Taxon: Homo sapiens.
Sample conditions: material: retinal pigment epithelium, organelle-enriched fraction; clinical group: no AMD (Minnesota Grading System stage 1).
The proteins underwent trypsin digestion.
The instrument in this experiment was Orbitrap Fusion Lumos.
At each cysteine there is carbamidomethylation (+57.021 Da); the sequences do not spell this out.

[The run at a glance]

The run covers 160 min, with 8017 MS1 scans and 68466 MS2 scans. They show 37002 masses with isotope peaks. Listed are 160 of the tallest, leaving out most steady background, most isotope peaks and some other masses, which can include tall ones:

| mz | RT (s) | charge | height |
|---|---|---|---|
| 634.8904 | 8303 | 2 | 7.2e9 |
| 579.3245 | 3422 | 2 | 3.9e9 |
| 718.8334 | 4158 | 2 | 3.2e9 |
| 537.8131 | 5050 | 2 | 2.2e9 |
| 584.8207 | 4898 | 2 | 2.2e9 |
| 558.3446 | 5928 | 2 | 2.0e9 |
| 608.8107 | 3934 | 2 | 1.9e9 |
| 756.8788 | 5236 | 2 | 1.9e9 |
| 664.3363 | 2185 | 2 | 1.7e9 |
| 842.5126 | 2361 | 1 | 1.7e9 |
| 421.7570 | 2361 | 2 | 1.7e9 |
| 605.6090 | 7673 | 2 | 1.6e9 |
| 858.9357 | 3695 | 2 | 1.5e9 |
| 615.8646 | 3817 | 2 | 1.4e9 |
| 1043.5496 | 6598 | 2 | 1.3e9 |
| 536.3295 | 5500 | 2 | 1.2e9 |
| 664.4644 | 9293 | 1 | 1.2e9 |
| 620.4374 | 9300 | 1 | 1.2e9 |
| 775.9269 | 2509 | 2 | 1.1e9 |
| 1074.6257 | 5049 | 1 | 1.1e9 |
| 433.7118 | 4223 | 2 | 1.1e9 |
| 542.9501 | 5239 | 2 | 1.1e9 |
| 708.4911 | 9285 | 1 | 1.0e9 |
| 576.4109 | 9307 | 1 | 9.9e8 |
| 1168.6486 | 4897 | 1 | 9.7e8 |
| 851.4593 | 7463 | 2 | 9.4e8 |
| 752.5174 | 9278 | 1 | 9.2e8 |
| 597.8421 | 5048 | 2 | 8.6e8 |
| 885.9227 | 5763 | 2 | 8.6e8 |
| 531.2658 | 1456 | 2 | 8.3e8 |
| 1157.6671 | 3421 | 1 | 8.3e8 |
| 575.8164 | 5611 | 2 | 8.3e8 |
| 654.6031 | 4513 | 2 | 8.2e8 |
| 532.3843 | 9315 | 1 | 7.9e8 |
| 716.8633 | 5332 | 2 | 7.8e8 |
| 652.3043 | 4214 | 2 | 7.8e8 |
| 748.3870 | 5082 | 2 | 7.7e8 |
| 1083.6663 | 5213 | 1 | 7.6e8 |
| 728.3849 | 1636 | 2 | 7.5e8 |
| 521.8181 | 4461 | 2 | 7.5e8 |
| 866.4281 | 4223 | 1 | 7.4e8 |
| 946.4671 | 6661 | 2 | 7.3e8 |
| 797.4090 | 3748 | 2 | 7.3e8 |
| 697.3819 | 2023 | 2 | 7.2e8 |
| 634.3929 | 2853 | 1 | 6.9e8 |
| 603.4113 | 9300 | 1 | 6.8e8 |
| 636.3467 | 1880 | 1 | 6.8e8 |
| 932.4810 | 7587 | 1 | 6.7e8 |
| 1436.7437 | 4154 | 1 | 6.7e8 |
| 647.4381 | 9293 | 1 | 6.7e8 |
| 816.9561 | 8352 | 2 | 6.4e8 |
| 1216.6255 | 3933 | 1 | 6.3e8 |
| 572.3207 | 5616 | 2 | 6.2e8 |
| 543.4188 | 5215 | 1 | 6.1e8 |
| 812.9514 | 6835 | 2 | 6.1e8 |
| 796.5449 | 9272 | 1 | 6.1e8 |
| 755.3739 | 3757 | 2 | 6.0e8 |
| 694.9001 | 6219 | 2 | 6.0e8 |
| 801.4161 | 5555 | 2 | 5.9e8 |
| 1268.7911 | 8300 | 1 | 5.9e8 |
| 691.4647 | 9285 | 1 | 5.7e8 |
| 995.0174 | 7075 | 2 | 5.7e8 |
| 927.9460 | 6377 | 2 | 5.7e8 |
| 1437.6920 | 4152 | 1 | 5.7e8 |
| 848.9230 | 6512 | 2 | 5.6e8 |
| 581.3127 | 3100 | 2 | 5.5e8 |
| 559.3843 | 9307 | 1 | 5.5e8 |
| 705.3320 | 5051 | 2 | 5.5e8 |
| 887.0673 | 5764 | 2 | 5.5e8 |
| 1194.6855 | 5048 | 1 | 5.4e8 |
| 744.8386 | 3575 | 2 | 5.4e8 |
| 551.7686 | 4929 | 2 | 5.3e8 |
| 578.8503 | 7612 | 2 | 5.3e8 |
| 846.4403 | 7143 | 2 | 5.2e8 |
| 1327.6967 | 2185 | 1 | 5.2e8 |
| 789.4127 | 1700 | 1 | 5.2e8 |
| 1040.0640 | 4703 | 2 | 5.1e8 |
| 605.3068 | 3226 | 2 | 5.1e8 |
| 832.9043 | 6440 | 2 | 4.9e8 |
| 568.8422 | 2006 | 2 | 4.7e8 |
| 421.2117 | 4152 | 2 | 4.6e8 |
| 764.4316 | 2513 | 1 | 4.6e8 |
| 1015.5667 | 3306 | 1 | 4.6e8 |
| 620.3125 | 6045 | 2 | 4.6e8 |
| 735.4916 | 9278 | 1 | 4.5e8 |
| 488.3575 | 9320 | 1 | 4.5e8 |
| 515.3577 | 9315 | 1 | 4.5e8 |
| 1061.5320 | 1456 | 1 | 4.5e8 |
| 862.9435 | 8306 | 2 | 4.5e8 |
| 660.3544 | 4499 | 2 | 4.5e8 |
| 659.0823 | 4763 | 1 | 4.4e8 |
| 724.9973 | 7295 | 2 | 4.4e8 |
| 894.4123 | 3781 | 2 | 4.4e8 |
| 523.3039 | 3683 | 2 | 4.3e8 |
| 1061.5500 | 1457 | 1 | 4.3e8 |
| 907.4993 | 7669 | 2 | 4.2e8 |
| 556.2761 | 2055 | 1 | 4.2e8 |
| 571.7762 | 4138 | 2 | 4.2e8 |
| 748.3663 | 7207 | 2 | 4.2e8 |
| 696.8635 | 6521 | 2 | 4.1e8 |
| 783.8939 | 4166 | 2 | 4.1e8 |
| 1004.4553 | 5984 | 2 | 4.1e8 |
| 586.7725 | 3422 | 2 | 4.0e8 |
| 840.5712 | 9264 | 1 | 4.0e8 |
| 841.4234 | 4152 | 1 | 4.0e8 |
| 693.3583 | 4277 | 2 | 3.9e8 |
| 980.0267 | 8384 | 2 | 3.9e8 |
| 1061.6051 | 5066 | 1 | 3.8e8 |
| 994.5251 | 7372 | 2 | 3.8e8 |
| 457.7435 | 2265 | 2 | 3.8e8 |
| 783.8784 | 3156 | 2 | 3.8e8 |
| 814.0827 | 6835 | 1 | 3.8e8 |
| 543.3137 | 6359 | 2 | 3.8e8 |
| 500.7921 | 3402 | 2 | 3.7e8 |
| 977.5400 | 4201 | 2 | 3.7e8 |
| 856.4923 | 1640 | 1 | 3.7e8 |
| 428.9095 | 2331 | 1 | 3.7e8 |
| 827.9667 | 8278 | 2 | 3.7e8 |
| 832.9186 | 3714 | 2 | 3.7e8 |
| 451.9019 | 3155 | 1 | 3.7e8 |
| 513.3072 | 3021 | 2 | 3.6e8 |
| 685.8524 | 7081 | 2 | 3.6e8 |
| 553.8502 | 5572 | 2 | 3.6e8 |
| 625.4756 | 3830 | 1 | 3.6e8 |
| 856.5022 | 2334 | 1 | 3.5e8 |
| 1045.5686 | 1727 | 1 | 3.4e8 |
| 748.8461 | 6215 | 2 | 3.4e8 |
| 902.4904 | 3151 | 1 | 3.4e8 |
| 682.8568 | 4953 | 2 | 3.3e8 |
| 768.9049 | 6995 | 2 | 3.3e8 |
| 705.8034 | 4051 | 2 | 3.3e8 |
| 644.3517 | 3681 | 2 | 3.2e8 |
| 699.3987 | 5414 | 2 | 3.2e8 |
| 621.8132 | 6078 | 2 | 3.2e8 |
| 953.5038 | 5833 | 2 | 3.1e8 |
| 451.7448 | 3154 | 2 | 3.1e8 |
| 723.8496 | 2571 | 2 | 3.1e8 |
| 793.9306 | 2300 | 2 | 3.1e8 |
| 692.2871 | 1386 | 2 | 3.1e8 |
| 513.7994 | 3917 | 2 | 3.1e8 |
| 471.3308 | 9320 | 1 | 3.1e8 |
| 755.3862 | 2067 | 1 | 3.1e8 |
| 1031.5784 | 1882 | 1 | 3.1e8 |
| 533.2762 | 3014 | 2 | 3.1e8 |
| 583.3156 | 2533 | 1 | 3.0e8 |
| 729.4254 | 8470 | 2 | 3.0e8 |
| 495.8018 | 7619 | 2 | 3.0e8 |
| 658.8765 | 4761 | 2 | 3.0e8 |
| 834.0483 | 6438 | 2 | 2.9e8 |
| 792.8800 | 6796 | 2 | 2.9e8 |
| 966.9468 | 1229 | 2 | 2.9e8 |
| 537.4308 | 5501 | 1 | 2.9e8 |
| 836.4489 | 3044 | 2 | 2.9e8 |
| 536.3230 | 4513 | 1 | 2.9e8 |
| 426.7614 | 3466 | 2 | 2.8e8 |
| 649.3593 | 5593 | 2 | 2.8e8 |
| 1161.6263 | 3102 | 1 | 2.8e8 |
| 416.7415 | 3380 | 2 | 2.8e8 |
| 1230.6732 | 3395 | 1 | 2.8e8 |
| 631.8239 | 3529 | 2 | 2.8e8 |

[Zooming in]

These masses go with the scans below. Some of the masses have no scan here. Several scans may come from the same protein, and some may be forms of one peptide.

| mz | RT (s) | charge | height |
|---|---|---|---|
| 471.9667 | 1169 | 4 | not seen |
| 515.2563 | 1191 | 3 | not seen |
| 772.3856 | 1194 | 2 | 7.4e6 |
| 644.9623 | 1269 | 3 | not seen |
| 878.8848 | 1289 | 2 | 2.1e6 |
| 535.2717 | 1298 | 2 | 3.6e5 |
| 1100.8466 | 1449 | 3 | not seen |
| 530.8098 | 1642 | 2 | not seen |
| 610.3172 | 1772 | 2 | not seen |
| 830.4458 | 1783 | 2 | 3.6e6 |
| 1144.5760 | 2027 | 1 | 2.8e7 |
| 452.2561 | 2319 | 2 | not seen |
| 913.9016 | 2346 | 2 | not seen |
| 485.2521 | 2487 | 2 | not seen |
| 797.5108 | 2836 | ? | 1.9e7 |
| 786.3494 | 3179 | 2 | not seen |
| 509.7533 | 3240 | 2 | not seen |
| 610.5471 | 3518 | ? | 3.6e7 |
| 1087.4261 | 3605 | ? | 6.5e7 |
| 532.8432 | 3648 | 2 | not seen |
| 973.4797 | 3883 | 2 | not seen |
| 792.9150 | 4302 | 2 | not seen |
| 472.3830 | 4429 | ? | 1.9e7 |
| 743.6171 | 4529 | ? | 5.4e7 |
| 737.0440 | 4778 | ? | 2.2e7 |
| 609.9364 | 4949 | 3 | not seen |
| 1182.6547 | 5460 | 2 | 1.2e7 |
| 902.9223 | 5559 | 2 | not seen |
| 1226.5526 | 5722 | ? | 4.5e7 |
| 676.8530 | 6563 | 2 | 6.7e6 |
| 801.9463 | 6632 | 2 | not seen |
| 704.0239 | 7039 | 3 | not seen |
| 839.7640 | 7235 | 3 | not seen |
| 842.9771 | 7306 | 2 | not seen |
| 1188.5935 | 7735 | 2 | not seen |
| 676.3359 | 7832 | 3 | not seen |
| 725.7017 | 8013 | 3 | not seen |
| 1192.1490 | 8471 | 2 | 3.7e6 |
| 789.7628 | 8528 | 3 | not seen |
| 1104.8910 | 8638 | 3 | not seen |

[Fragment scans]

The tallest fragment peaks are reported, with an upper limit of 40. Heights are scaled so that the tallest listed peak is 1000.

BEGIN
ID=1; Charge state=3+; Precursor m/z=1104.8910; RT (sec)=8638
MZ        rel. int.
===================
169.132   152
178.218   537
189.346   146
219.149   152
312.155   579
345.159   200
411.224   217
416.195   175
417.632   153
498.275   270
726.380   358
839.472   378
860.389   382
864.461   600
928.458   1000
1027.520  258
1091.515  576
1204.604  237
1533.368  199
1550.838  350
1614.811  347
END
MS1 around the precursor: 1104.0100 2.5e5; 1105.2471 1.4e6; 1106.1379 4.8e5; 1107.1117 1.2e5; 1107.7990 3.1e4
Rank 1: AAMAAAQSGTPGPVFVELPVDVLYPYFM[+15.9949]VQK (probable, 90%)
Source protein: 2-hydroxyacyl-CoA lyase 2 (ILVBL, A1L0T0)
Ion assignments: 928.46 y7, 1091.52 y8, 1204.60 y9, 1614.81 y13, 864.46 y14 2+, 345.16 b4, 416.20 b5, 860.39 b10, 1027.52 y8-CH4SO, 312.16 PVD internal, 411.22 PVDV internal

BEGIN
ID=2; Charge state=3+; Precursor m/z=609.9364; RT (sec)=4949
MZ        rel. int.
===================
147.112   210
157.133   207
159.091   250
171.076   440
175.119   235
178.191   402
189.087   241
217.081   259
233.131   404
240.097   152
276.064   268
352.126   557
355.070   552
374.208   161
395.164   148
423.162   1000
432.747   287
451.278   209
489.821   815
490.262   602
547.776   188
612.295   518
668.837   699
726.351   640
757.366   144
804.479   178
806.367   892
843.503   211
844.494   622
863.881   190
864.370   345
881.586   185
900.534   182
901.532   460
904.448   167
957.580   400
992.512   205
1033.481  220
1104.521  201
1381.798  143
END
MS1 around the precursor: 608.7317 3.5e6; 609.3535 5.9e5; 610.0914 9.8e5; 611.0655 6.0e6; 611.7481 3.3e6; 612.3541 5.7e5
Rank 1: TDCDIEDDRLAAMFR (secure, 99%)
Source protein: Acetyl-CoA carboxylase 1 (ACACA, Q13085)
Ion assignments: 175.12 y1, 432.75 y7 2+, 490.26 y8 2+, 547.78 y9 2+, 612.30 y10 2+, 668.84 y11 2+, 726.35 y12 2+, 806.37 y13 2+, 863.88 y14 2+, 217.08 b2, 189.09 a2

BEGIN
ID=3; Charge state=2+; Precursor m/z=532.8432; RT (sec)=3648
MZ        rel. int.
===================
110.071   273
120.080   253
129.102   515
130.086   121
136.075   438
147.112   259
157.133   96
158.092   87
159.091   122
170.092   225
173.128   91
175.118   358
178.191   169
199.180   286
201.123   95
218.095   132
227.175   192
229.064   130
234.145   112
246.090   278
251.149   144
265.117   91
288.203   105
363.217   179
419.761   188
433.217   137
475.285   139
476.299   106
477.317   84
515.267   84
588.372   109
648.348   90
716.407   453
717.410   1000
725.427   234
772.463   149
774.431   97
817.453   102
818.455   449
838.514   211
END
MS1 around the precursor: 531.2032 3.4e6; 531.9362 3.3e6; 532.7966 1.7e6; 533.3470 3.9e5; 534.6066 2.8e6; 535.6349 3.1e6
Rank 1: LLLHLIQSK (secure, 99%)
Source protein: BLOC-2 complex member HPS5 (HPS5, Q9UPZ3)
Ion assignments: 147.11 y1, 234.15 y2, 475.29 y4, 588.37 y5, 725.43 y6, 363.22 y6 2+, 838.51 y7, 419.76 y7 2+, 476.30 y8 2+, 227.18 b2, 477.32 b4, 129.10 y1-H2O, 130.09 y1-NH3, 199.18 a2, 110.07 immonium H

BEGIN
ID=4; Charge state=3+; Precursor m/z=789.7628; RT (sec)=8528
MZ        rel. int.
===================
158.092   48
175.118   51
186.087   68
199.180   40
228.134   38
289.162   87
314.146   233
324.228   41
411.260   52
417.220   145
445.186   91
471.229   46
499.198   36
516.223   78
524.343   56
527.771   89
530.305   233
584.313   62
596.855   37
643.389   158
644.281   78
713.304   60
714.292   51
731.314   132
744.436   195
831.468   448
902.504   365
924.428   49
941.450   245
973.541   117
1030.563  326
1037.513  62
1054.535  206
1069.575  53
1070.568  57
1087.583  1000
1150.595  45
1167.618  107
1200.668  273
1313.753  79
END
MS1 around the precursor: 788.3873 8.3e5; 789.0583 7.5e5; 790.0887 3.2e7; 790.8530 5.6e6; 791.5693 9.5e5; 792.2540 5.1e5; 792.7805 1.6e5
Rank 1: NAQMAQSPILLLGGAASTLLQNR (secure, 99%)
Source protein: 2-hydroxyacyl-CoA lyase 2 (ILVBL, A1L0T0)
Ion assignments: 175.12 y1, 289.16 y2, 417.22 y3, 530.31 y4, 643.39 y5, 744.44 y6, 831.47 y7, 902.50 y8, 973.54 y9, 1030.56 y10, 1087.58 y11, 1200.67 y12, 1313.75 y13, 186.09 b2, 314.15 b3, 445.19 b4, 516.22 b5, 644.28 b6, 731.31 b7, 941.45 b9, 1054.54 b10, 1167.62 b11, 1069.58 y11-H2O, 499.20 b5-NH3, 713.30 b7-H2O, 714.29 b7-NH3, 924.43 b9-NH3, 1037.51 b10-NH3, 1150.60 b11-NH3, 158.09 a2, 228.13 LGG internal, 324.23 PIL internal, 411.26 SPIL internal

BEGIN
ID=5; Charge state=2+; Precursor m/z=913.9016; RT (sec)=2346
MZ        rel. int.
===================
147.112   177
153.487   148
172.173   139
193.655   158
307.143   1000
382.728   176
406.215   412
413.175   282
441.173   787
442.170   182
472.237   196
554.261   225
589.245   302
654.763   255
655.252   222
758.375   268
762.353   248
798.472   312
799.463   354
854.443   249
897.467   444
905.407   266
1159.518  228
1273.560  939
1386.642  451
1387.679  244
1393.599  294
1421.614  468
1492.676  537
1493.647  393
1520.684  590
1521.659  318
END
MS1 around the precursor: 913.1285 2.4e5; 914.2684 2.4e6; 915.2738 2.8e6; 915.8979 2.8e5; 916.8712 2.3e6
Rank 1: SSEHINEGETAMLVCK with a sodium ion in place of a proton (+21.982 Da) (unlocalised) (probable, 90%)
Source protein: Basigin (BSG, P35613)
Ion assignments: 147.11 y1, 307.14 y2, 406.22 y3, 1159.52 y10, 1273.56 y11, 1386.64 y12, 762.35 y13 2+, 441.17 b4, 554.26 b5, 589.25 b11 2+, 654.76 b12 2+, 1421.61 b13, 1520.68 b14, 1492.68 a14, 905.41 prec-NH3 2+

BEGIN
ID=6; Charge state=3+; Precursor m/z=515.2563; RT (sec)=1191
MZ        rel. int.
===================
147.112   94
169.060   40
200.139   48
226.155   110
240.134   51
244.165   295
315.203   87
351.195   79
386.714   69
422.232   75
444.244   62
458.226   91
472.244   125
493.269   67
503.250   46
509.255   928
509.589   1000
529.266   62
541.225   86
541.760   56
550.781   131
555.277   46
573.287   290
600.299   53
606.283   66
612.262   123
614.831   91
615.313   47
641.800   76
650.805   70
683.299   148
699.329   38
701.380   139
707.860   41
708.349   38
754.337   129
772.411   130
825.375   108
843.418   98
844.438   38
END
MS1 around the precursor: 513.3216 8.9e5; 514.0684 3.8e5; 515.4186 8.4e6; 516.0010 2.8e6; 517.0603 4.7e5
Rank 1: EGEKDAAAAKEEAPK (secure, 99%)
Source protein: Brain acid soluble protein 1 (BASP1, P80723)
Ion assignments: 147.11 y1, 244.17 y2, 315.20 y3, 444.24 y4, 573.29 y5, 701.38 y6, 351.20 y6 2+, 772.41 y7, 386.71 y7 2+, 422.23 y8 2+, 493.27 y10 2+, 550.78 y11 2+, 614.83 y12 2+, 707.86 y14 2+, 472.24 y14 3+, 650.81 b13 2+, 699.33 b14 2+, 226.16 y2-H2O, 555.28 y5-H2O, 169.06 b2-H2O, 541.23 b5-H2O, 612.26 b6-H2O, 683.30 b7-H2O, 754.34 b8-H2O, 825.38 b9-H2O, 541.76 b11-H2O 2+, 606.28 b12-H2O 2+, 641.80 b13-H2O 2+, 509.26 prec-H2O 3+, 200.14 AK internal, 458.23 AKEE internal, 509.59 prec-H2O 3+ iso1

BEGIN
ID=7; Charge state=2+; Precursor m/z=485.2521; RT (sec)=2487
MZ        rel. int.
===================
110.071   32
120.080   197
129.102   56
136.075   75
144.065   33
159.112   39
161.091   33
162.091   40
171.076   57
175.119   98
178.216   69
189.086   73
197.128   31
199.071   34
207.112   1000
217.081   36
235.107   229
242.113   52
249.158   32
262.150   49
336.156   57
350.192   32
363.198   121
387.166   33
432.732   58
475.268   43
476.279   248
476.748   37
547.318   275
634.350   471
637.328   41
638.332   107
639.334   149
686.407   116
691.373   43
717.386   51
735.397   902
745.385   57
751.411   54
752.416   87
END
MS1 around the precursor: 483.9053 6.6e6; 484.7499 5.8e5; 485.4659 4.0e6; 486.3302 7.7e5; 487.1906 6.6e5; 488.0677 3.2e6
Rank 1: SFTSALTSR (secure, 99%)
Source protein: VPS10 domain-containing receptor SorCS2 (SORCS2, Q96PQ0)
Ion assignments: 175.12 y1, 262.15 y2, 363.20 y3, 476.28 y4, 547.32 y5, 634.35 y6, 735.40 y7, 235.11 b2, 336.16 b3, 717.39 y7-H2O, 432.73 y8-H2O 2+, 207.11 a2, 161.09 TS-CO internal, 171.08 TS-H2O internal, 189.09 TS internal, 120.08 immonium F

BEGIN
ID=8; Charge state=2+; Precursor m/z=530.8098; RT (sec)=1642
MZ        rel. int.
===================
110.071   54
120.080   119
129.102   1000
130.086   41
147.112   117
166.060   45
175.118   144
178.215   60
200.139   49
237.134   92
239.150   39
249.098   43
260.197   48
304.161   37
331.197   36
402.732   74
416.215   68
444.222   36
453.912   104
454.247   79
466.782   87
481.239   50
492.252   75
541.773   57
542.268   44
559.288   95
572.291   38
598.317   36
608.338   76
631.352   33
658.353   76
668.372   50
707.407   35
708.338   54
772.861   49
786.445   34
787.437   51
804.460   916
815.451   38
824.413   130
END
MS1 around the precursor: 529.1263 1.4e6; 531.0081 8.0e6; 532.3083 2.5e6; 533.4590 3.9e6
Rank 1: GAKPVTNFVK (secure, 99%)
Source protein: GRAM domain-containing protein 4 (GRAMD4, Q6IC98)
Ion assignments: 147.11 y1, 608.34 y5, 707.41 y6, 804.46 y7, 402.73 y7 2+, 466.78 y8 2+, 668.37 b7, 129.10 y1-H2O, 130.09 y1-NH3, 786.45 y7-H2O, 787.44 y7-NH3, 239.15 b3-H2O, 559.29 PVTNF internal, 658.35 PVTNFV internal, 120.08 immonium F

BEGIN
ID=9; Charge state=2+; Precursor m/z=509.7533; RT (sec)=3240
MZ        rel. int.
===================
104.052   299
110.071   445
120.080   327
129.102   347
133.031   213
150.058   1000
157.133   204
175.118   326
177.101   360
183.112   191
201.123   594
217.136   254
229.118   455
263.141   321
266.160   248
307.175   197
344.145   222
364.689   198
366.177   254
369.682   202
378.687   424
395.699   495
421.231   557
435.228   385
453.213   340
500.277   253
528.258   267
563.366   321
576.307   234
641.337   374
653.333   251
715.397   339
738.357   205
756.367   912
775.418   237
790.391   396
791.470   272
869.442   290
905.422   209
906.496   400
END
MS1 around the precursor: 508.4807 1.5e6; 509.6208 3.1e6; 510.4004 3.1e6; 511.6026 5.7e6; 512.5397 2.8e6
Rank 1: LDHKFDLM (secure, 99%)
Source protein: Tubulin alpha-1A chain (TUBA1A, Q71U36) (or a close relative)
Ion assignments: 150.06 y1, 263.14 y2, 653.33 y5, 790.39 y6, 395.70 y6 2+, 905.42 y7, 453.21 y7 2+, 229.12 b2, 366.18 b3, 641.34 b5, 756.37 b6, 378.69 b6 2+, 869.44 b7, 435.23 b7 2+, 738.36 b6-H2O, 369.68 b6-H2O 2+, 201.12 a2, 266.16 HK internal, 528.26 DHKF internal, 104.05 immonium M, 110.07 immonium H, 120.08 immonium F

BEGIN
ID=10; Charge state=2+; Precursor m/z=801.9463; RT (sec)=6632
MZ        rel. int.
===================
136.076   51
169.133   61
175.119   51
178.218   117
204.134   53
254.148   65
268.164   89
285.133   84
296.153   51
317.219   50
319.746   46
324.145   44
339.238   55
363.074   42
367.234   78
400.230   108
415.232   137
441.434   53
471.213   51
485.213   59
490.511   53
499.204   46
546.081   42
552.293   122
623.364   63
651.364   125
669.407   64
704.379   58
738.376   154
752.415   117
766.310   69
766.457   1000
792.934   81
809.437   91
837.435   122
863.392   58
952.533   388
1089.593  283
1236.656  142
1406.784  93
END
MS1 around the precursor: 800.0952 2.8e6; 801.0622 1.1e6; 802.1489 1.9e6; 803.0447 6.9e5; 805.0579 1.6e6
Rank 1: VPGIFHWPGVLPAGR (secure, 99%)
Source protein: Arylsulfatase D (ARSD, P51689)
Ion assignments: 175.12 y1, 400.23 y4, 669.41 y7, 766.46 y8, 952.53 y9, 1089.59 y10, 1236.66 y11, 1406.78 y13, 752.42 y14 2+, 254.15 b3, 367.23 b4, 651.36 b6, 837.44 b7, 169.13 a2, 339.24 a4, 623.36 a6, 792.93 prec-H2O 2+, 268.16 PGI internal, 285.13 FH internal, 296.15 HW-CO internal, 324.15 HW internal, 415.23 PGIF internal, 471.21 FHW internal, 552.29 PGIFH internal, 738.38 PGIFHW internal

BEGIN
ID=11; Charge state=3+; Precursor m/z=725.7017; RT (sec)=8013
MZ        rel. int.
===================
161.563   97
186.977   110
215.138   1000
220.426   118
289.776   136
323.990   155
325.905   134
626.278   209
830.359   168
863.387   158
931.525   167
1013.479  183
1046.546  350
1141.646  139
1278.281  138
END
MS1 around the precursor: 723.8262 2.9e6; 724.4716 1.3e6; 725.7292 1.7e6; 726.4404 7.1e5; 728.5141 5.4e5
Rank 1: TLTIFMEYM[+15.9949]PGGSVKDQLK picked at isotope +1 (outside chance, 30%) / TLTIFM[+15.9949]EYMPGGSVKDQLK picked at isotope +1 (outside chance, 25%) / TLTIFMEYMP[+15.9949]GGSVKDQLK picked at isotope +1 (outside chance, 5%) / other (uncertain, 40%)
The site of the modification is ambiguous.
Source protein: Mitogen-activated protein kinase kinase kinase 3 (MAP3K3, Q99759), if the peptide is right
Ion assignments (best match): 931.53 y9, 215.14 b2

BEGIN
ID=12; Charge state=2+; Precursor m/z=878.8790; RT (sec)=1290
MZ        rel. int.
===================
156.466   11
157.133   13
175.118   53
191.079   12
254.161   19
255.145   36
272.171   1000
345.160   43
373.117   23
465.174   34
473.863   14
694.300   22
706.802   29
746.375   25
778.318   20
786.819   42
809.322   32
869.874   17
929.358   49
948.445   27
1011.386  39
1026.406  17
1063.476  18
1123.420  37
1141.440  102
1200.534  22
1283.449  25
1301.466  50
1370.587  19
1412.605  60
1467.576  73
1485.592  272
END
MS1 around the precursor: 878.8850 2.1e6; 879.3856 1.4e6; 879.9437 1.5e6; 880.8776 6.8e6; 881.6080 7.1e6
Rank 1: ALCPDHDSDSSGKDPR (secure, 99%)
Source protein: Zinc transporter ZIP6 (SLC39A6, Q13433)
Ion assignments: 175.12 y1, 272.17 y2, 746.38 y7, 948.45 y9, 1063.48 y10, 1200.53 y11, 1412.61 y13, 706.80 y13 2+, 786.82 y14 2+, 345.16 b3, 694.30 b6, 809.32 b7, 1011.39 b9, 1370.59 b13, 1485.59 b14, 254.16 y2-H2O, 255.15 y2-NH3, 778.32 y14-NH3 2+, 1467.58 b14-H2O, 157.13 a2, 869.87 prec-H2O 2+, 373.12 CPD internal, 465.17 PDHD internal

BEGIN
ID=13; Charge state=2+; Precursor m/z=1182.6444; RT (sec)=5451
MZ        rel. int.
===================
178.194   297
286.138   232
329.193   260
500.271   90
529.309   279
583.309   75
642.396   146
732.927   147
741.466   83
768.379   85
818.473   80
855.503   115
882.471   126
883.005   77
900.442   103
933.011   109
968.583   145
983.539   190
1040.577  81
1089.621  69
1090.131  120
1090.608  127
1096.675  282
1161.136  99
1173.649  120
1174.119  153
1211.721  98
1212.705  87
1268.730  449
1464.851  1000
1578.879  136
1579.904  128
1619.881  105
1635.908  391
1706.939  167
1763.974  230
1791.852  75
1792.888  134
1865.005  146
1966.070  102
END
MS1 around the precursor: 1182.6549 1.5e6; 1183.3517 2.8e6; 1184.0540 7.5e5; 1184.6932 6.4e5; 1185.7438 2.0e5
Rank 1: ADVLTTGAGNPVGDKLNVITVGPR (secure, 99%)
Source protein: Catalase (CAT, P04040)
Ion assignments: 329.19 y3, 529.31 y5, 642.40 y6, 741.47 y7, 855.50 y8, 968.58 y9, 1096.68 y10, 1211.72 y11, 1268.73 y12, 1464.85 y14, 732.93 y14 2+, 1578.88 y15, 1635.91 y16, 818.47 y16 2+, 1706.94 y17, 1763.97 y18, 1865.01 y19, 933.01 y19 2+, 1966.07 y20, 983.54 y20 2+, 1089.62 y22 2+, 286.14 b3, 500.27 b5, 900.44 b10, 583.31 b6-H2O, 768.38 b9-H2O, 1173.65 prec-H2O 2+, 1174.12 prec-NH3 2+, 1090.13 y22 2+ iso1

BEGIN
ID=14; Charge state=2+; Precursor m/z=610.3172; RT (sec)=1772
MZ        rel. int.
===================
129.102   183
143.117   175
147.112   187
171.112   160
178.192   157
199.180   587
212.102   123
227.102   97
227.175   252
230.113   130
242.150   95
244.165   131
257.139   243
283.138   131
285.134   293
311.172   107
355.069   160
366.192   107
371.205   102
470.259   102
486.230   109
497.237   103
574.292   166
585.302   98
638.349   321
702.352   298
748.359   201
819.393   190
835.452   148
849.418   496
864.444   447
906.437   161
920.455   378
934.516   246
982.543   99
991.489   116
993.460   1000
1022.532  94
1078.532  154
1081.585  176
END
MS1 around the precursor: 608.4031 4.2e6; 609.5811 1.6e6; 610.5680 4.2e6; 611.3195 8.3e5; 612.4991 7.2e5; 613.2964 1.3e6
Rank 1: GLANPEPAPEPK (secure, 99%)
Source protein: Protein transport protein Sec16A (SEC16A, O15027)
Ion assignments: 147.11 y1, 244.17 y2, 470.26 y4, 638.35 y6, 864.44 y8, 171.11 b2, 242.15 b3, 129.10 y1-H2O, 143.12 a2, 283.14 ANP internal

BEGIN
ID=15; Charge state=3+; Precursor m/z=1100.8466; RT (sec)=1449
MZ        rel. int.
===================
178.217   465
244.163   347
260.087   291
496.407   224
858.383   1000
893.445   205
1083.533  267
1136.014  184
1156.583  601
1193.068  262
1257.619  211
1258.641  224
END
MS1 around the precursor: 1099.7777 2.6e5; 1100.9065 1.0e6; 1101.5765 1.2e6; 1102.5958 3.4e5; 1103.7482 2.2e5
Rank 1: SDGAPASDSKPGSSEAAPSSKETPAATEAPSSTPK (uncertain, 60%) / other (uncertain, 40%)
Source protein: Brain acid soluble protein 1 (BASP1, P80723), if the peptide is right
Ion assignments: 244.16 y2, 1156.58 y12, 1257.62 y13, 893.45 y18 2+, 1193.07 y25 2+, 260.09 b3, 1136.01 y24-NH3 2+

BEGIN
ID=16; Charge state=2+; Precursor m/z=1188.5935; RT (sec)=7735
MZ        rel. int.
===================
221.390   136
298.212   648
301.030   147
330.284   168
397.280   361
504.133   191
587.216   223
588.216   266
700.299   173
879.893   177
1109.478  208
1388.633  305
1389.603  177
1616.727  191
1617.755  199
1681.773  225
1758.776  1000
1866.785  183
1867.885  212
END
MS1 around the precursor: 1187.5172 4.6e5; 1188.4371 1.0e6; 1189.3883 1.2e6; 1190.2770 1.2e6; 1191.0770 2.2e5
Rank 1: ALLVLWDINTQSNEETAGM[+15.9949]VR (uncertain, 60%) / other (uncertain, 40%)
Source protein: Retinol dehydrogenase 10 (RDH10, Q8IZV5), if the peptide is right
Ion assignments: 1109.48 y10, 298.21 b3, 397.28 b4, 1388.63 y13-CH4SO

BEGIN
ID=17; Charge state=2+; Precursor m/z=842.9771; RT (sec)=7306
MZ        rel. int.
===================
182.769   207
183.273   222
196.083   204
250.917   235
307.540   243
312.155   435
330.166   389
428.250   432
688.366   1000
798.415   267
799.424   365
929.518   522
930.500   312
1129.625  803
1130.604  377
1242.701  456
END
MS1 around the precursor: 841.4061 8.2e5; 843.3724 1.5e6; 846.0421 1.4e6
Rank 1: ESILLTVIQPYPSPK (probable, 90%)
Source protein: FERM and PDZ domain-containing protein 4 (FRMPD4, Q14CM0)
Ion assignments: 428.25 y4, 688.37 y6, 1129.63 y10, 1242.70 y11, 330.17 b3, 798.42 y7-H2O, 312.16 b3-H2O

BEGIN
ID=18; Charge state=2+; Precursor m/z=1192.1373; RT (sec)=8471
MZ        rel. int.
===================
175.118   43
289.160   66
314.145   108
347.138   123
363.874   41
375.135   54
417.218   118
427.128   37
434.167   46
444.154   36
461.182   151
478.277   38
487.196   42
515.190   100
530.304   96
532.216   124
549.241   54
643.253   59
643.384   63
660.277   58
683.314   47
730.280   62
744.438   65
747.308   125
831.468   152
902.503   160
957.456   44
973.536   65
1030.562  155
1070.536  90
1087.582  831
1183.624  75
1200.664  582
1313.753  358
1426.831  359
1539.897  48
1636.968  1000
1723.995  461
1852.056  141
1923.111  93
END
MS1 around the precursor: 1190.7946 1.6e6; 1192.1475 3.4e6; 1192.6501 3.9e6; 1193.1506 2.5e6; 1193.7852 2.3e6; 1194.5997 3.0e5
Against scan 4, the neutral mass is about 15.99 Da heavier. Shared peaks include scan 4's y6, y7, y8, y9, y10, y11, y12 and y13. Shifted by that mass: scan 4's b4 to 461.18, b5 to 532.22, b6 to 660.28, b7 to 747.31, b9 to 957.46.
Rank 1: NAQM[+15.9949]AQSPILLLGGAASTLLQNR (secure, 99%)
Source protein: 2-hydroxyacyl-CoA lyase 2 (ILVBL, A1L0T0)
Ion assignments: 175.12 y1, 289.16 y2, 417.22 y3, 530.30 y4, 643.38 y5, 744.44 y6, 831.47 y7, 902.50 y8, 973.54 y9, 1030.56 y10, 1087.58 y11, 1200.66 y12, 1313.75 y13, 1426.83 y14, 1539.90 y15, 1636.97 y16, 1724.00 y17, 1852.06 y18, 1923.11 y19, 314.15 b3, 461.18 b4, 532.22 b5, 660.28 b6, 747.31 b7, 957.46 b9, 1070.54 b10, 1183.62 b11, 444.15 b4-NH3, 515.19 b5-NH3, 643.25 b6-NH3, 730.28 b7-NH3, 347.14 AQM[+15.9949] internal, 434.17 M[+15.9949]AQS internal

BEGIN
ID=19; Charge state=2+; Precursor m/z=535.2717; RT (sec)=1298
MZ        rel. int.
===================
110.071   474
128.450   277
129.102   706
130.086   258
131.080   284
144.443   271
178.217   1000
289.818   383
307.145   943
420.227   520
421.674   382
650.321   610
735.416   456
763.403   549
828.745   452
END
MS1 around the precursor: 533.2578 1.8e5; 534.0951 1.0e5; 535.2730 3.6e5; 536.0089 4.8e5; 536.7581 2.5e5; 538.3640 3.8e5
Rank 1: RPVCHLCK (probable, 90%)
Source protein: E3 ubiquitin-protein ligase TRIM36 (TRIM36, Q9NQ86)
Ion assignments: 307.15 y2, 420.23 y3, 650.32 b5, 763.40 b6, 129.10 y1-H2O, 130.09 y1-NH3, 110.07 immonium H

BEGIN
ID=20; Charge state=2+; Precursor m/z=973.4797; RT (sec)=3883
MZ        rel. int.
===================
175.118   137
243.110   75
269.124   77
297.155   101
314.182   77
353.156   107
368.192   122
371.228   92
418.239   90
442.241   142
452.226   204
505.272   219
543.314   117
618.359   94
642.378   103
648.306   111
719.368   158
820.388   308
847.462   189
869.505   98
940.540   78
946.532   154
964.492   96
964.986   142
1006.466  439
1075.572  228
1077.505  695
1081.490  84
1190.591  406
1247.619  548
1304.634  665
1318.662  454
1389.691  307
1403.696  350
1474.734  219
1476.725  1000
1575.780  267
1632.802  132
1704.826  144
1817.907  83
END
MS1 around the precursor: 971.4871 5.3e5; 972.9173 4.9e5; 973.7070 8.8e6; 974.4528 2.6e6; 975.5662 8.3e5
Rank 1: GAGGAGVSAAGDEVQTLSGSVR (secure, 99%)
Source protein: Sphingosine-1-phosphate transporter SPNS2 (SPNS2, Q8IVW8)
Ion assignments: 175.12 y1, 418.24 y4, 505.27 y5, 618.36 y6, 847.46 y8, 946.53 y9, 1075.57 y10, 1190.59 y11, 1247.62 y12, 1318.66 y13, 1389.69 y14, 1476.73 y15, 1575.78 y16, 1632.80 y17, 1817.91 y20, 243.11 b4, 353.16 b6-H2O, 452.23 b7-H2O, 1081.49 b14-H2O

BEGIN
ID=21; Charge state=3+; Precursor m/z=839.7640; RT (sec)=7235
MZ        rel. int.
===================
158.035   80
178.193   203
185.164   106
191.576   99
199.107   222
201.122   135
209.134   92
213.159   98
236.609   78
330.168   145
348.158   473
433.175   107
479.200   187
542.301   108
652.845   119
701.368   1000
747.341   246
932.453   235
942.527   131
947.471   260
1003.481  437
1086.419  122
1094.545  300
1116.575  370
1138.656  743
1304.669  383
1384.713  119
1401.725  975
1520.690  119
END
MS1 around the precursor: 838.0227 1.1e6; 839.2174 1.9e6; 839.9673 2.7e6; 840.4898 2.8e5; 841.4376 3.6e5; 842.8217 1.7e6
Rank 1: QYASLT[-18.0106]GTQALPPLFSLGYHQSR (outside chance, 15%) / QYASLTGT[-18.0106]QALPPLFSLGYHQSR (outside chance, 15%) / other (favoured, 70%)
The site of the modification is ambiguous.
Source protein: Neutral alpha-glucosidase AB (GANAB, Q14697), if the peptide is right
Ion assignments (best match): 747.34 y6, 947.47 y8, 1094.55 y9, 1304.67 y11, 652.85 y11 2+, 1401.73 y12, 701.37 y12 2+, 932.45 b9, 1003.48 b10, 1116.58 b11, 1384.71 y12-NH3, 433.18 b4-NH3, 201.12 SL internal, 542.30 PPLFS internal

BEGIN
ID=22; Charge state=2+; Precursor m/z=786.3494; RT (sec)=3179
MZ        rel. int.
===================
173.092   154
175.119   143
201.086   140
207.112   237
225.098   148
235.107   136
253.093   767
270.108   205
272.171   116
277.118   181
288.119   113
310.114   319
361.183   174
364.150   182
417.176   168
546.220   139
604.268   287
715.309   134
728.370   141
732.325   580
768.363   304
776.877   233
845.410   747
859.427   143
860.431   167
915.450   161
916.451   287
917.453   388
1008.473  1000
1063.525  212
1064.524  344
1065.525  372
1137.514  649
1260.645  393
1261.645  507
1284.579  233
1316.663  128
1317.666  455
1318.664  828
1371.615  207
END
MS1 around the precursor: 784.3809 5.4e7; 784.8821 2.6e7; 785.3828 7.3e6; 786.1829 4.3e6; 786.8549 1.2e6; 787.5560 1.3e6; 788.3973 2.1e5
Rank 1: EASFEYLQNEGER (secure, 99%)
Source protein: Acetyl-CoA carboxylase 1 (ACACA, Q13085) (or a close relative)
Ion assignments: 175.12 y1, 361.18 y3, 604.27 y5, 732.33 y6, 845.41 y7, 1008.47 y8, 1137.51 y9, 1284.58 y10, 1371.62 y11, 201.09 b2, 288.12 b3, 270.11 b3-H2O, 417.18 b4-H2O, 546.22 b5-H2O, 173.09 a2, 207.11 SF-CO internal, 235.11 SF internal, 277.12 FE internal, 364.15 SFE internal

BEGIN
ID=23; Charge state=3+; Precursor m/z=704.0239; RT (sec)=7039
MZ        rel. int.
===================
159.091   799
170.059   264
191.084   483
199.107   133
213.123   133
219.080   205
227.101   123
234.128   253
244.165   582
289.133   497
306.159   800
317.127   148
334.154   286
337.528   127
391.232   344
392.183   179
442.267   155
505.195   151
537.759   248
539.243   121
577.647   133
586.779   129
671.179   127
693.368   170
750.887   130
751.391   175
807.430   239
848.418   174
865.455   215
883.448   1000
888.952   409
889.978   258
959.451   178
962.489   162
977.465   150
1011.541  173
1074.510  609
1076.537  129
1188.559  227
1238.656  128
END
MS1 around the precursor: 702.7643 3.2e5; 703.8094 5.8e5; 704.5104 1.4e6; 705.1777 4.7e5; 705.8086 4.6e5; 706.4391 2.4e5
Rank 1: WFYIDFGGLKPAGSEPTPK (secure, 99%)
Source protein: Electrogenic aspartate/glutamate antiporter SLC25A12, mitochondrial (SLC25A12, O75746)
Ion assignments: 244.17 y2, 442.27 y4, 883.45 y9, 1011.54 y10, 1238.66 y13, 693.37 y14 2+, 750.89 y15 2+, 807.43 y16 2+, 888.95 y17 2+, 962.49 y18 2+, 334.15 b2, 213.12 y4-NH3 2+, 865.46 y9-H2O, 306.16 a2, 199.11 PT internal, 227.10 EP internal, 392.18 YID internal, 539.24 PAGSEP internal, 159.09 immonium W, 751.39 y15 2+ iso1

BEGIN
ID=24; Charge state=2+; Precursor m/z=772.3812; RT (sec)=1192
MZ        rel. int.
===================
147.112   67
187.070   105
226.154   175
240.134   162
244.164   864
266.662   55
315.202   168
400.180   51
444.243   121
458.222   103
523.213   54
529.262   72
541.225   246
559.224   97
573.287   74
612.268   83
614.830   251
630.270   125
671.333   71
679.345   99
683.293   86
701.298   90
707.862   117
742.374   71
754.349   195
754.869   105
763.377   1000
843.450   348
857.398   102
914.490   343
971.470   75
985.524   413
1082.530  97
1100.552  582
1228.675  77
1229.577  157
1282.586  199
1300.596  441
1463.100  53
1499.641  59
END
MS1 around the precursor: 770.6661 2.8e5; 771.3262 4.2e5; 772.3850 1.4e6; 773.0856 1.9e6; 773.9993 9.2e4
The same neutral mass as scan 6, at another charge and at about the same time. Recurring here: that scan's y1, y2, y3, y4, y5, y12 2+ and y14 2+.
Rank 1: EGEKDAAAAKEEAPK (secure, 99%)
Source protein: Brain acid soluble protein 1 (BASP1, P80723)
Ion assignments: 147.11 y1, 244.16 y2, 315.20 y3, 444.24 y4, 573.29 y5, 843.45 y8, 914.49 y9, 985.52 y10, 1100.55 y11, 614.83 y12 2+, 679.35 y13 2+, 707.86 y14 2+, 187.07 b2, 630.27 b6, 701.30 b7, 971.47 b10, 1300.60 b13, 226.15 y2-H2O, 541.23 b5-H2O, 612.27 b6-H2O, 683.29 b7-H2O, 1282.59 b13-H2O, 763.38 prec-H2O 2+, 458.22 AKEE internal

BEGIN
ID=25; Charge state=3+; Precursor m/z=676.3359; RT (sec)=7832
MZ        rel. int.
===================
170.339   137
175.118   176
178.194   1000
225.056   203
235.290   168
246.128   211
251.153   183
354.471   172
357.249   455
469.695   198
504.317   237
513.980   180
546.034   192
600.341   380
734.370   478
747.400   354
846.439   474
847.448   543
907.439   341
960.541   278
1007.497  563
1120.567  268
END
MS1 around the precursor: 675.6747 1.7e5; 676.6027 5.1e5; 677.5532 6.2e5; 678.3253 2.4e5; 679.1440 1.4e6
Rank 1: KVDSAVFCLCLDDFPIK (secure, 99%)
Source protein: Carnitine O-palmitoyltransferase 2, mitochondrial (CPT2, P23786)
Ion assignments: 357.25 y3, 504.32 y4, 734.37 y6, 847.45 y7, 1007.50 y8, 1120.57 y9, 600.34 b6, 747.40 b7, 907.44 b8

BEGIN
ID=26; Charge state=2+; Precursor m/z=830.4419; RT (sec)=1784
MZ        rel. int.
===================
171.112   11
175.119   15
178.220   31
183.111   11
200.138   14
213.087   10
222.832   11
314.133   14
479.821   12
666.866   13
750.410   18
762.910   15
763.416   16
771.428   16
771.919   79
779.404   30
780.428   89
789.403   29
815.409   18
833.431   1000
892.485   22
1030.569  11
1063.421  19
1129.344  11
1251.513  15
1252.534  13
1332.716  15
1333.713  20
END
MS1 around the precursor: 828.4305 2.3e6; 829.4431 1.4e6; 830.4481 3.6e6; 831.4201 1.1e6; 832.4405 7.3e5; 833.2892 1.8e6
Rank 1: no peptide assigned

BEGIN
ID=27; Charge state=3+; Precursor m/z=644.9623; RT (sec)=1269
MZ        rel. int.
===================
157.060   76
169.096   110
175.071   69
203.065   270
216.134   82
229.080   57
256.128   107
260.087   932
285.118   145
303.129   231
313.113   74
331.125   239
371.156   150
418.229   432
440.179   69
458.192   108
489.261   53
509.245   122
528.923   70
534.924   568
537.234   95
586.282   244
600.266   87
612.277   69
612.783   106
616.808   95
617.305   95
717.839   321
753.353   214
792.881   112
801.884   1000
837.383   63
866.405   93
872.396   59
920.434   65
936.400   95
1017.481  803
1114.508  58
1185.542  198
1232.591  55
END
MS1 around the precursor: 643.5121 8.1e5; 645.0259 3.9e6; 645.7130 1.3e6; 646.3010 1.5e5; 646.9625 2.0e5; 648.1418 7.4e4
Rank 1: SDGAPASDSKPGSSEAAPSSK (secure, 99%)
Source protein: Brain acid soluble protein 1 (BASP1, P80723)
Ion assignments: 418.23 y4, 489.26 y5, 920.43 y10, 1017.48 y11, 509.25 y11 2+, 616.81 y13 2+, 717.84 y15 2+, 753.35 y16 2+, 801.88 y17 2+, 203.07 b2, 260.09 b3, 331.13 b4, 216.13 y2-H2O, 792.88 y17-H2O 2+, 313.11 b4-H2O, 175.07 a2, 303.13 a4, 169.10 AP internal, 256.13 PAS internal, 371.16 PASD internal, 586.28 PASDSK internal, 617.31 y13 2+ iso1

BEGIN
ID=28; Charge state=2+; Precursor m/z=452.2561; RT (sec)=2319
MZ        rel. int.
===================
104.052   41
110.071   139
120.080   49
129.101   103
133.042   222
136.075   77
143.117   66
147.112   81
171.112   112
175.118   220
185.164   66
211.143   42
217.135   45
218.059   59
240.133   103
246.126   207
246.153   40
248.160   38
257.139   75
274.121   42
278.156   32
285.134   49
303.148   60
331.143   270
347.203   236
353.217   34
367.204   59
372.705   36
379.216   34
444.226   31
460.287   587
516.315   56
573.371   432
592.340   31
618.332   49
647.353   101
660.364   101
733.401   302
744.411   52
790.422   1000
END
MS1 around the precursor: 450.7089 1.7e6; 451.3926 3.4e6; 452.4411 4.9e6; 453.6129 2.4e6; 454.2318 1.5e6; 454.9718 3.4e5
Rank 1: IGCIITAR (secure, 99%)
Source protein: Aminoacyl tRNA synthase complex-interacting multifunctional protein 1 (AIMP1, Q12904)
Ion assignments: 175.12 y1, 246.15 y2, 347.20 y3, 460.29 y4, 573.37 y5, 733.40 y6, 367.20 y6 2+, 790.42 y7, 171.11 b2, 331.14 b3, 444.23 b4, 143.12 a2, 303.15 a3, 218.06 GC internal, 246.13 CI-CO internal, 274.12 CI internal, 133.04 immonium C(cam)

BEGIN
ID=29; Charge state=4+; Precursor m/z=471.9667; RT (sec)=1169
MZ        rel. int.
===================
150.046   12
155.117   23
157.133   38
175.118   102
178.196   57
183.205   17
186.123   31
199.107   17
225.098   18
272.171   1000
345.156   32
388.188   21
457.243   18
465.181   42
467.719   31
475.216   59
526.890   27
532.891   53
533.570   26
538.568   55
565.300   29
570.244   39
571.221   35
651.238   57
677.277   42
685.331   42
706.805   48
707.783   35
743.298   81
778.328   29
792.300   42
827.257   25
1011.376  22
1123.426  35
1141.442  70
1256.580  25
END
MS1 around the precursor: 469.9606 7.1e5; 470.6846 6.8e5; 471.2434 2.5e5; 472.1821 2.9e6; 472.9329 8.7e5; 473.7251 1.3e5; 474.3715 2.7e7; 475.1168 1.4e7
Relative to scan 12, this peptide measures about 128.09 Da heavier. Shared peaks include that scan's y1, y2 and y13 2+.
Rank 1: KALCPDHDSDSSGKDPR (probable, 90%)
Source protein: Zinc transporter ZIP6 (SLC39A6, Q13433)
Ion assignments: 175.12 y1, 272.17 y2, 706.81 y13 2+, 685.33 b6, 570.24 b10 2+, 538.57 b15 3+, 677.28 b13-NH3 2+, 186.12 GK internal, 345.16 ALC internal

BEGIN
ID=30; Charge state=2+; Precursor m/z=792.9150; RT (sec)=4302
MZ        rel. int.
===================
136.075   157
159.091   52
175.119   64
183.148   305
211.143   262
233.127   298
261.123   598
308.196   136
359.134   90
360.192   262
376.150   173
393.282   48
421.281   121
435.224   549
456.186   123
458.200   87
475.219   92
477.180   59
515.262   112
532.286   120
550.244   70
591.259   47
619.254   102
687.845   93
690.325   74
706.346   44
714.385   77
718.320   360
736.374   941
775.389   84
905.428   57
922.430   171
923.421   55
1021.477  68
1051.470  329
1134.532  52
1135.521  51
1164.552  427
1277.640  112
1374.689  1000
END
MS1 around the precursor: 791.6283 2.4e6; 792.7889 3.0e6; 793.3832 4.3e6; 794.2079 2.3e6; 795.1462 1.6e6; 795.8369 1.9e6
Rank 1: IPPIIEESSSPPYR (secure, 99%)
Source protein: Connector enhancer of kinase suppressor of ras 3 (CNKSR3, Q6P9H4)
Ion assignments: 175.12 y1, 532.29 y4, 706.35 y6, 922.43 y8, 1051.47 y9, 1164.55 y10, 1277.64 y11, 1374.69 y12, 687.85 y12 2+, 736.37 y13 2+, 211.14 b2, 308.20 b3, 421.28 b4, 515.26 y4-NH3, 183.15 a2, 233.13 PY-CO internal, 261.12 PY internal, 136.08 immonium Y

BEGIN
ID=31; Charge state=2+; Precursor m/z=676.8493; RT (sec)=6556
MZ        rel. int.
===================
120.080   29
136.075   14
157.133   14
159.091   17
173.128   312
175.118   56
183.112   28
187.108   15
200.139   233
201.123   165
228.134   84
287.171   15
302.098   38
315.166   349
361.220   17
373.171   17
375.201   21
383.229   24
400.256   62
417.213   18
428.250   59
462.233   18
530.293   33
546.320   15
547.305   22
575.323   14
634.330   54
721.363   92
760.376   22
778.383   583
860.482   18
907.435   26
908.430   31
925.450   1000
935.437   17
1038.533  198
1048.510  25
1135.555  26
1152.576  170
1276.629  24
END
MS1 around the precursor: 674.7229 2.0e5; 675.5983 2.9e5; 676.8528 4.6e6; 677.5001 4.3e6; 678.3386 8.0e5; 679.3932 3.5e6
Rank 1: SLNIFGSSWSVR (secure, 99%)
Source protein: V-type proton ATPase 116 kDa subunit a 1 (ATP6V0A1, Q93050)
Ion assignments: 175.12 y1, 361.22 y3, 634.33 y5, 721.36 y6, 778.38 y7, 925.45 y8, 1038.53 y9, 1152.58 y10, 201.12 b2, 315.17 b3, 428.25 b4, 575.32 b5, 760.38 y7-H2O, 907.44 y8-H2O, 908.43 y8-NH3, 1135.56 y10-NH3, 183.11 b2-H2O, 173.13 a2, 287.17 a3, 400.26 a4, 187.11 SV internal, 200.14 LN-CO internal, 228.13 LN internal, 375.20 NIF internal, 120.08 immonium F, 159.09 immonium W

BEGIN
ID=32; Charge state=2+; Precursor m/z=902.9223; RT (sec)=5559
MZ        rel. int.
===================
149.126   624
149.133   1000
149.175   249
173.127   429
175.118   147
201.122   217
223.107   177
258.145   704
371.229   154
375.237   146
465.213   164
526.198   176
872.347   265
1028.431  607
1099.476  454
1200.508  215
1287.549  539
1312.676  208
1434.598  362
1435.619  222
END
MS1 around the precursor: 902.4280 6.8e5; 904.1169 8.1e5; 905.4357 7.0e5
Rank 1: SLGLFSTAGVEDYCASK (secure, 99%)
Source protein: Retinol dehydrogenase 10 (RDH10, Q8IZV5)
Ion assignments: 465.21 y4, 872.35 y7, 1028.43 y9, 1099.48 y10, 1200.51 y11, 1287.55 y12, 1434.60 y13, 201.12 b2, 258.15 b3, 371.23 b4, 173.13 a2

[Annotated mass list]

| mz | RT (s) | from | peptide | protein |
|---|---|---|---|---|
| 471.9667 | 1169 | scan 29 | KALCPDHDSDSSGKDPR | SLC39A6 |
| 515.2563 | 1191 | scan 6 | EGEKDAAAAKEEAPK | BASP1 |
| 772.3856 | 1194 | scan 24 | EGEKDAAAAKEEAPK | BASP1 |
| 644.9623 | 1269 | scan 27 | SDGAPASDSKPGSSEAAPSSK | BASP1 |
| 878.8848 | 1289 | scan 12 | ALCPDHDSDSSGKDPR | SLC39A6 |
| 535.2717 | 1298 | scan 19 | RPVCHLCK | TRIM36 |
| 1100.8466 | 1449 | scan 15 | SDGAPASDSKPGSSEAAPSSKETPAATEAPSSTPK (uncertain) | BASP1, if the peptide is right |
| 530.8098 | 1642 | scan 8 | GAKPVTNFVK | GRAMD4 |
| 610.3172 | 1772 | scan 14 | GLANPEPAPEPK | SEC16A |
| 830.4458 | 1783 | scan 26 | unknown | - |
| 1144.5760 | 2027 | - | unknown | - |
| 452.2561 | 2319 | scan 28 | IGCIITAR | AIMP1 |
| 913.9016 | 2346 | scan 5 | SSEHINEGETAMLVCK plus a sodium ion in place of a proton (+21.982 Da), site not determined | BSG |
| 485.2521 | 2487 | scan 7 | SFTSALTSR | SORCS2 |
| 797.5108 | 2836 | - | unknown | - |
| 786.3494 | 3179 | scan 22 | EASFEYLQNEGER | ACACA (or a close relative) |
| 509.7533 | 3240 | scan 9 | LDHKFDLM | TUBA1A (or a close relative) |
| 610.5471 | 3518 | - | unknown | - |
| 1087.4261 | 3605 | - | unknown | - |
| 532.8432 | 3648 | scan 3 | LLLHLIQSK | HPS5 |
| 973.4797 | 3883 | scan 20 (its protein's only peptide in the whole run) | GAGGAGVSAAGDEVQTLSGSVR | SPNS2 (rests on one peptide) |
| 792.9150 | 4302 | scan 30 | IPPIIEESSSPPYR | CNKSR3 |
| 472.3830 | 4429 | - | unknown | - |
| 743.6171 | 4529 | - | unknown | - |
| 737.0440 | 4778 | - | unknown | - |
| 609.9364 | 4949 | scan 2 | TDCDIEDDRLAAMFR | ACACA |
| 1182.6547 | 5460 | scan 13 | ADVLTTGAGNPVGDKLNVITVGPR | CAT |
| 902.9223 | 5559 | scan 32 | SLGLFSTAGVEDYCASK | RDH10 |
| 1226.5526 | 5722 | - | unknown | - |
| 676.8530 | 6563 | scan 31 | SLNIFGSSWSVR | ATP6V0A1 |
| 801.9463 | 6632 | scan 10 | VPGIFHWPGVLPAGR | ARSD |
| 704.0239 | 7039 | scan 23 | WFYIDFGGLKPAGSEPTPK | SLC25A12 |
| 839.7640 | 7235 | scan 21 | QYASLT[-18.0106]GTQALPPLFSLGYHQSR (only a guess) | GANAB, if the peptide is right |
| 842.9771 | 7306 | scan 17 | ESILLTVIQPYPSPK | FRMPD4 |
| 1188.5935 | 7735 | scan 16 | ALLVLWDINTQSNEETAGM[+15.9949]VR (uncertain) | RDH10, if the peptide is right |
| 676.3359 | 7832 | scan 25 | KVDSAVFCLCLDDFPIK | CPT2 |
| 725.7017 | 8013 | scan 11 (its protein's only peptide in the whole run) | TLTIFMEYM[+15.9949]PGGSVKDQLK picked at isotope +1 (only a guess) | MAP3K3, if the peptide is right (rests on one peptide) |
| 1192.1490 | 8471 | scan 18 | NAQM[+15.9949]AQSPILLLGGAASTLLQNR | ILVBL |
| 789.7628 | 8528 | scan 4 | NAQMAQSPILLLGGAASTLLQNR | ILVBL |
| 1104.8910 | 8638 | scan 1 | AAMAAAQSGTPGPVFVELPVDVLYPYFM[+15.9949]VQK | ILVBL |

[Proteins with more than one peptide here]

- Scans 1, 4 and 18: 2 peptides of 2-hydroxyacyl-CoA lyase 2 (ILVBL, A1L0T0). These scans cover residues 135-157 and 191-221 of its 632 residues.
- Scans 2 and 22: 2 peptides of Acetyl-CoA carboxylase 1 (ACACA, Q13085). These scans cover residues 1295-1309 and 1436-1448 of its 2346 residues. 1 of the peptides could also come from a close relative.
- Scans 6, 24 and 27: 2 peptides of Brain acid soluble protein 1 (BASP1, P80723). These scans cover residues 70-84 and 164-184 of its 227 residues. Scan 15 may belong here too.
- Scans 12 and 29: 2 peptides of Zinc transporter ZIP6 (SLC39A6, Q13433). These scans cover residues 143-159 of its 755 residues.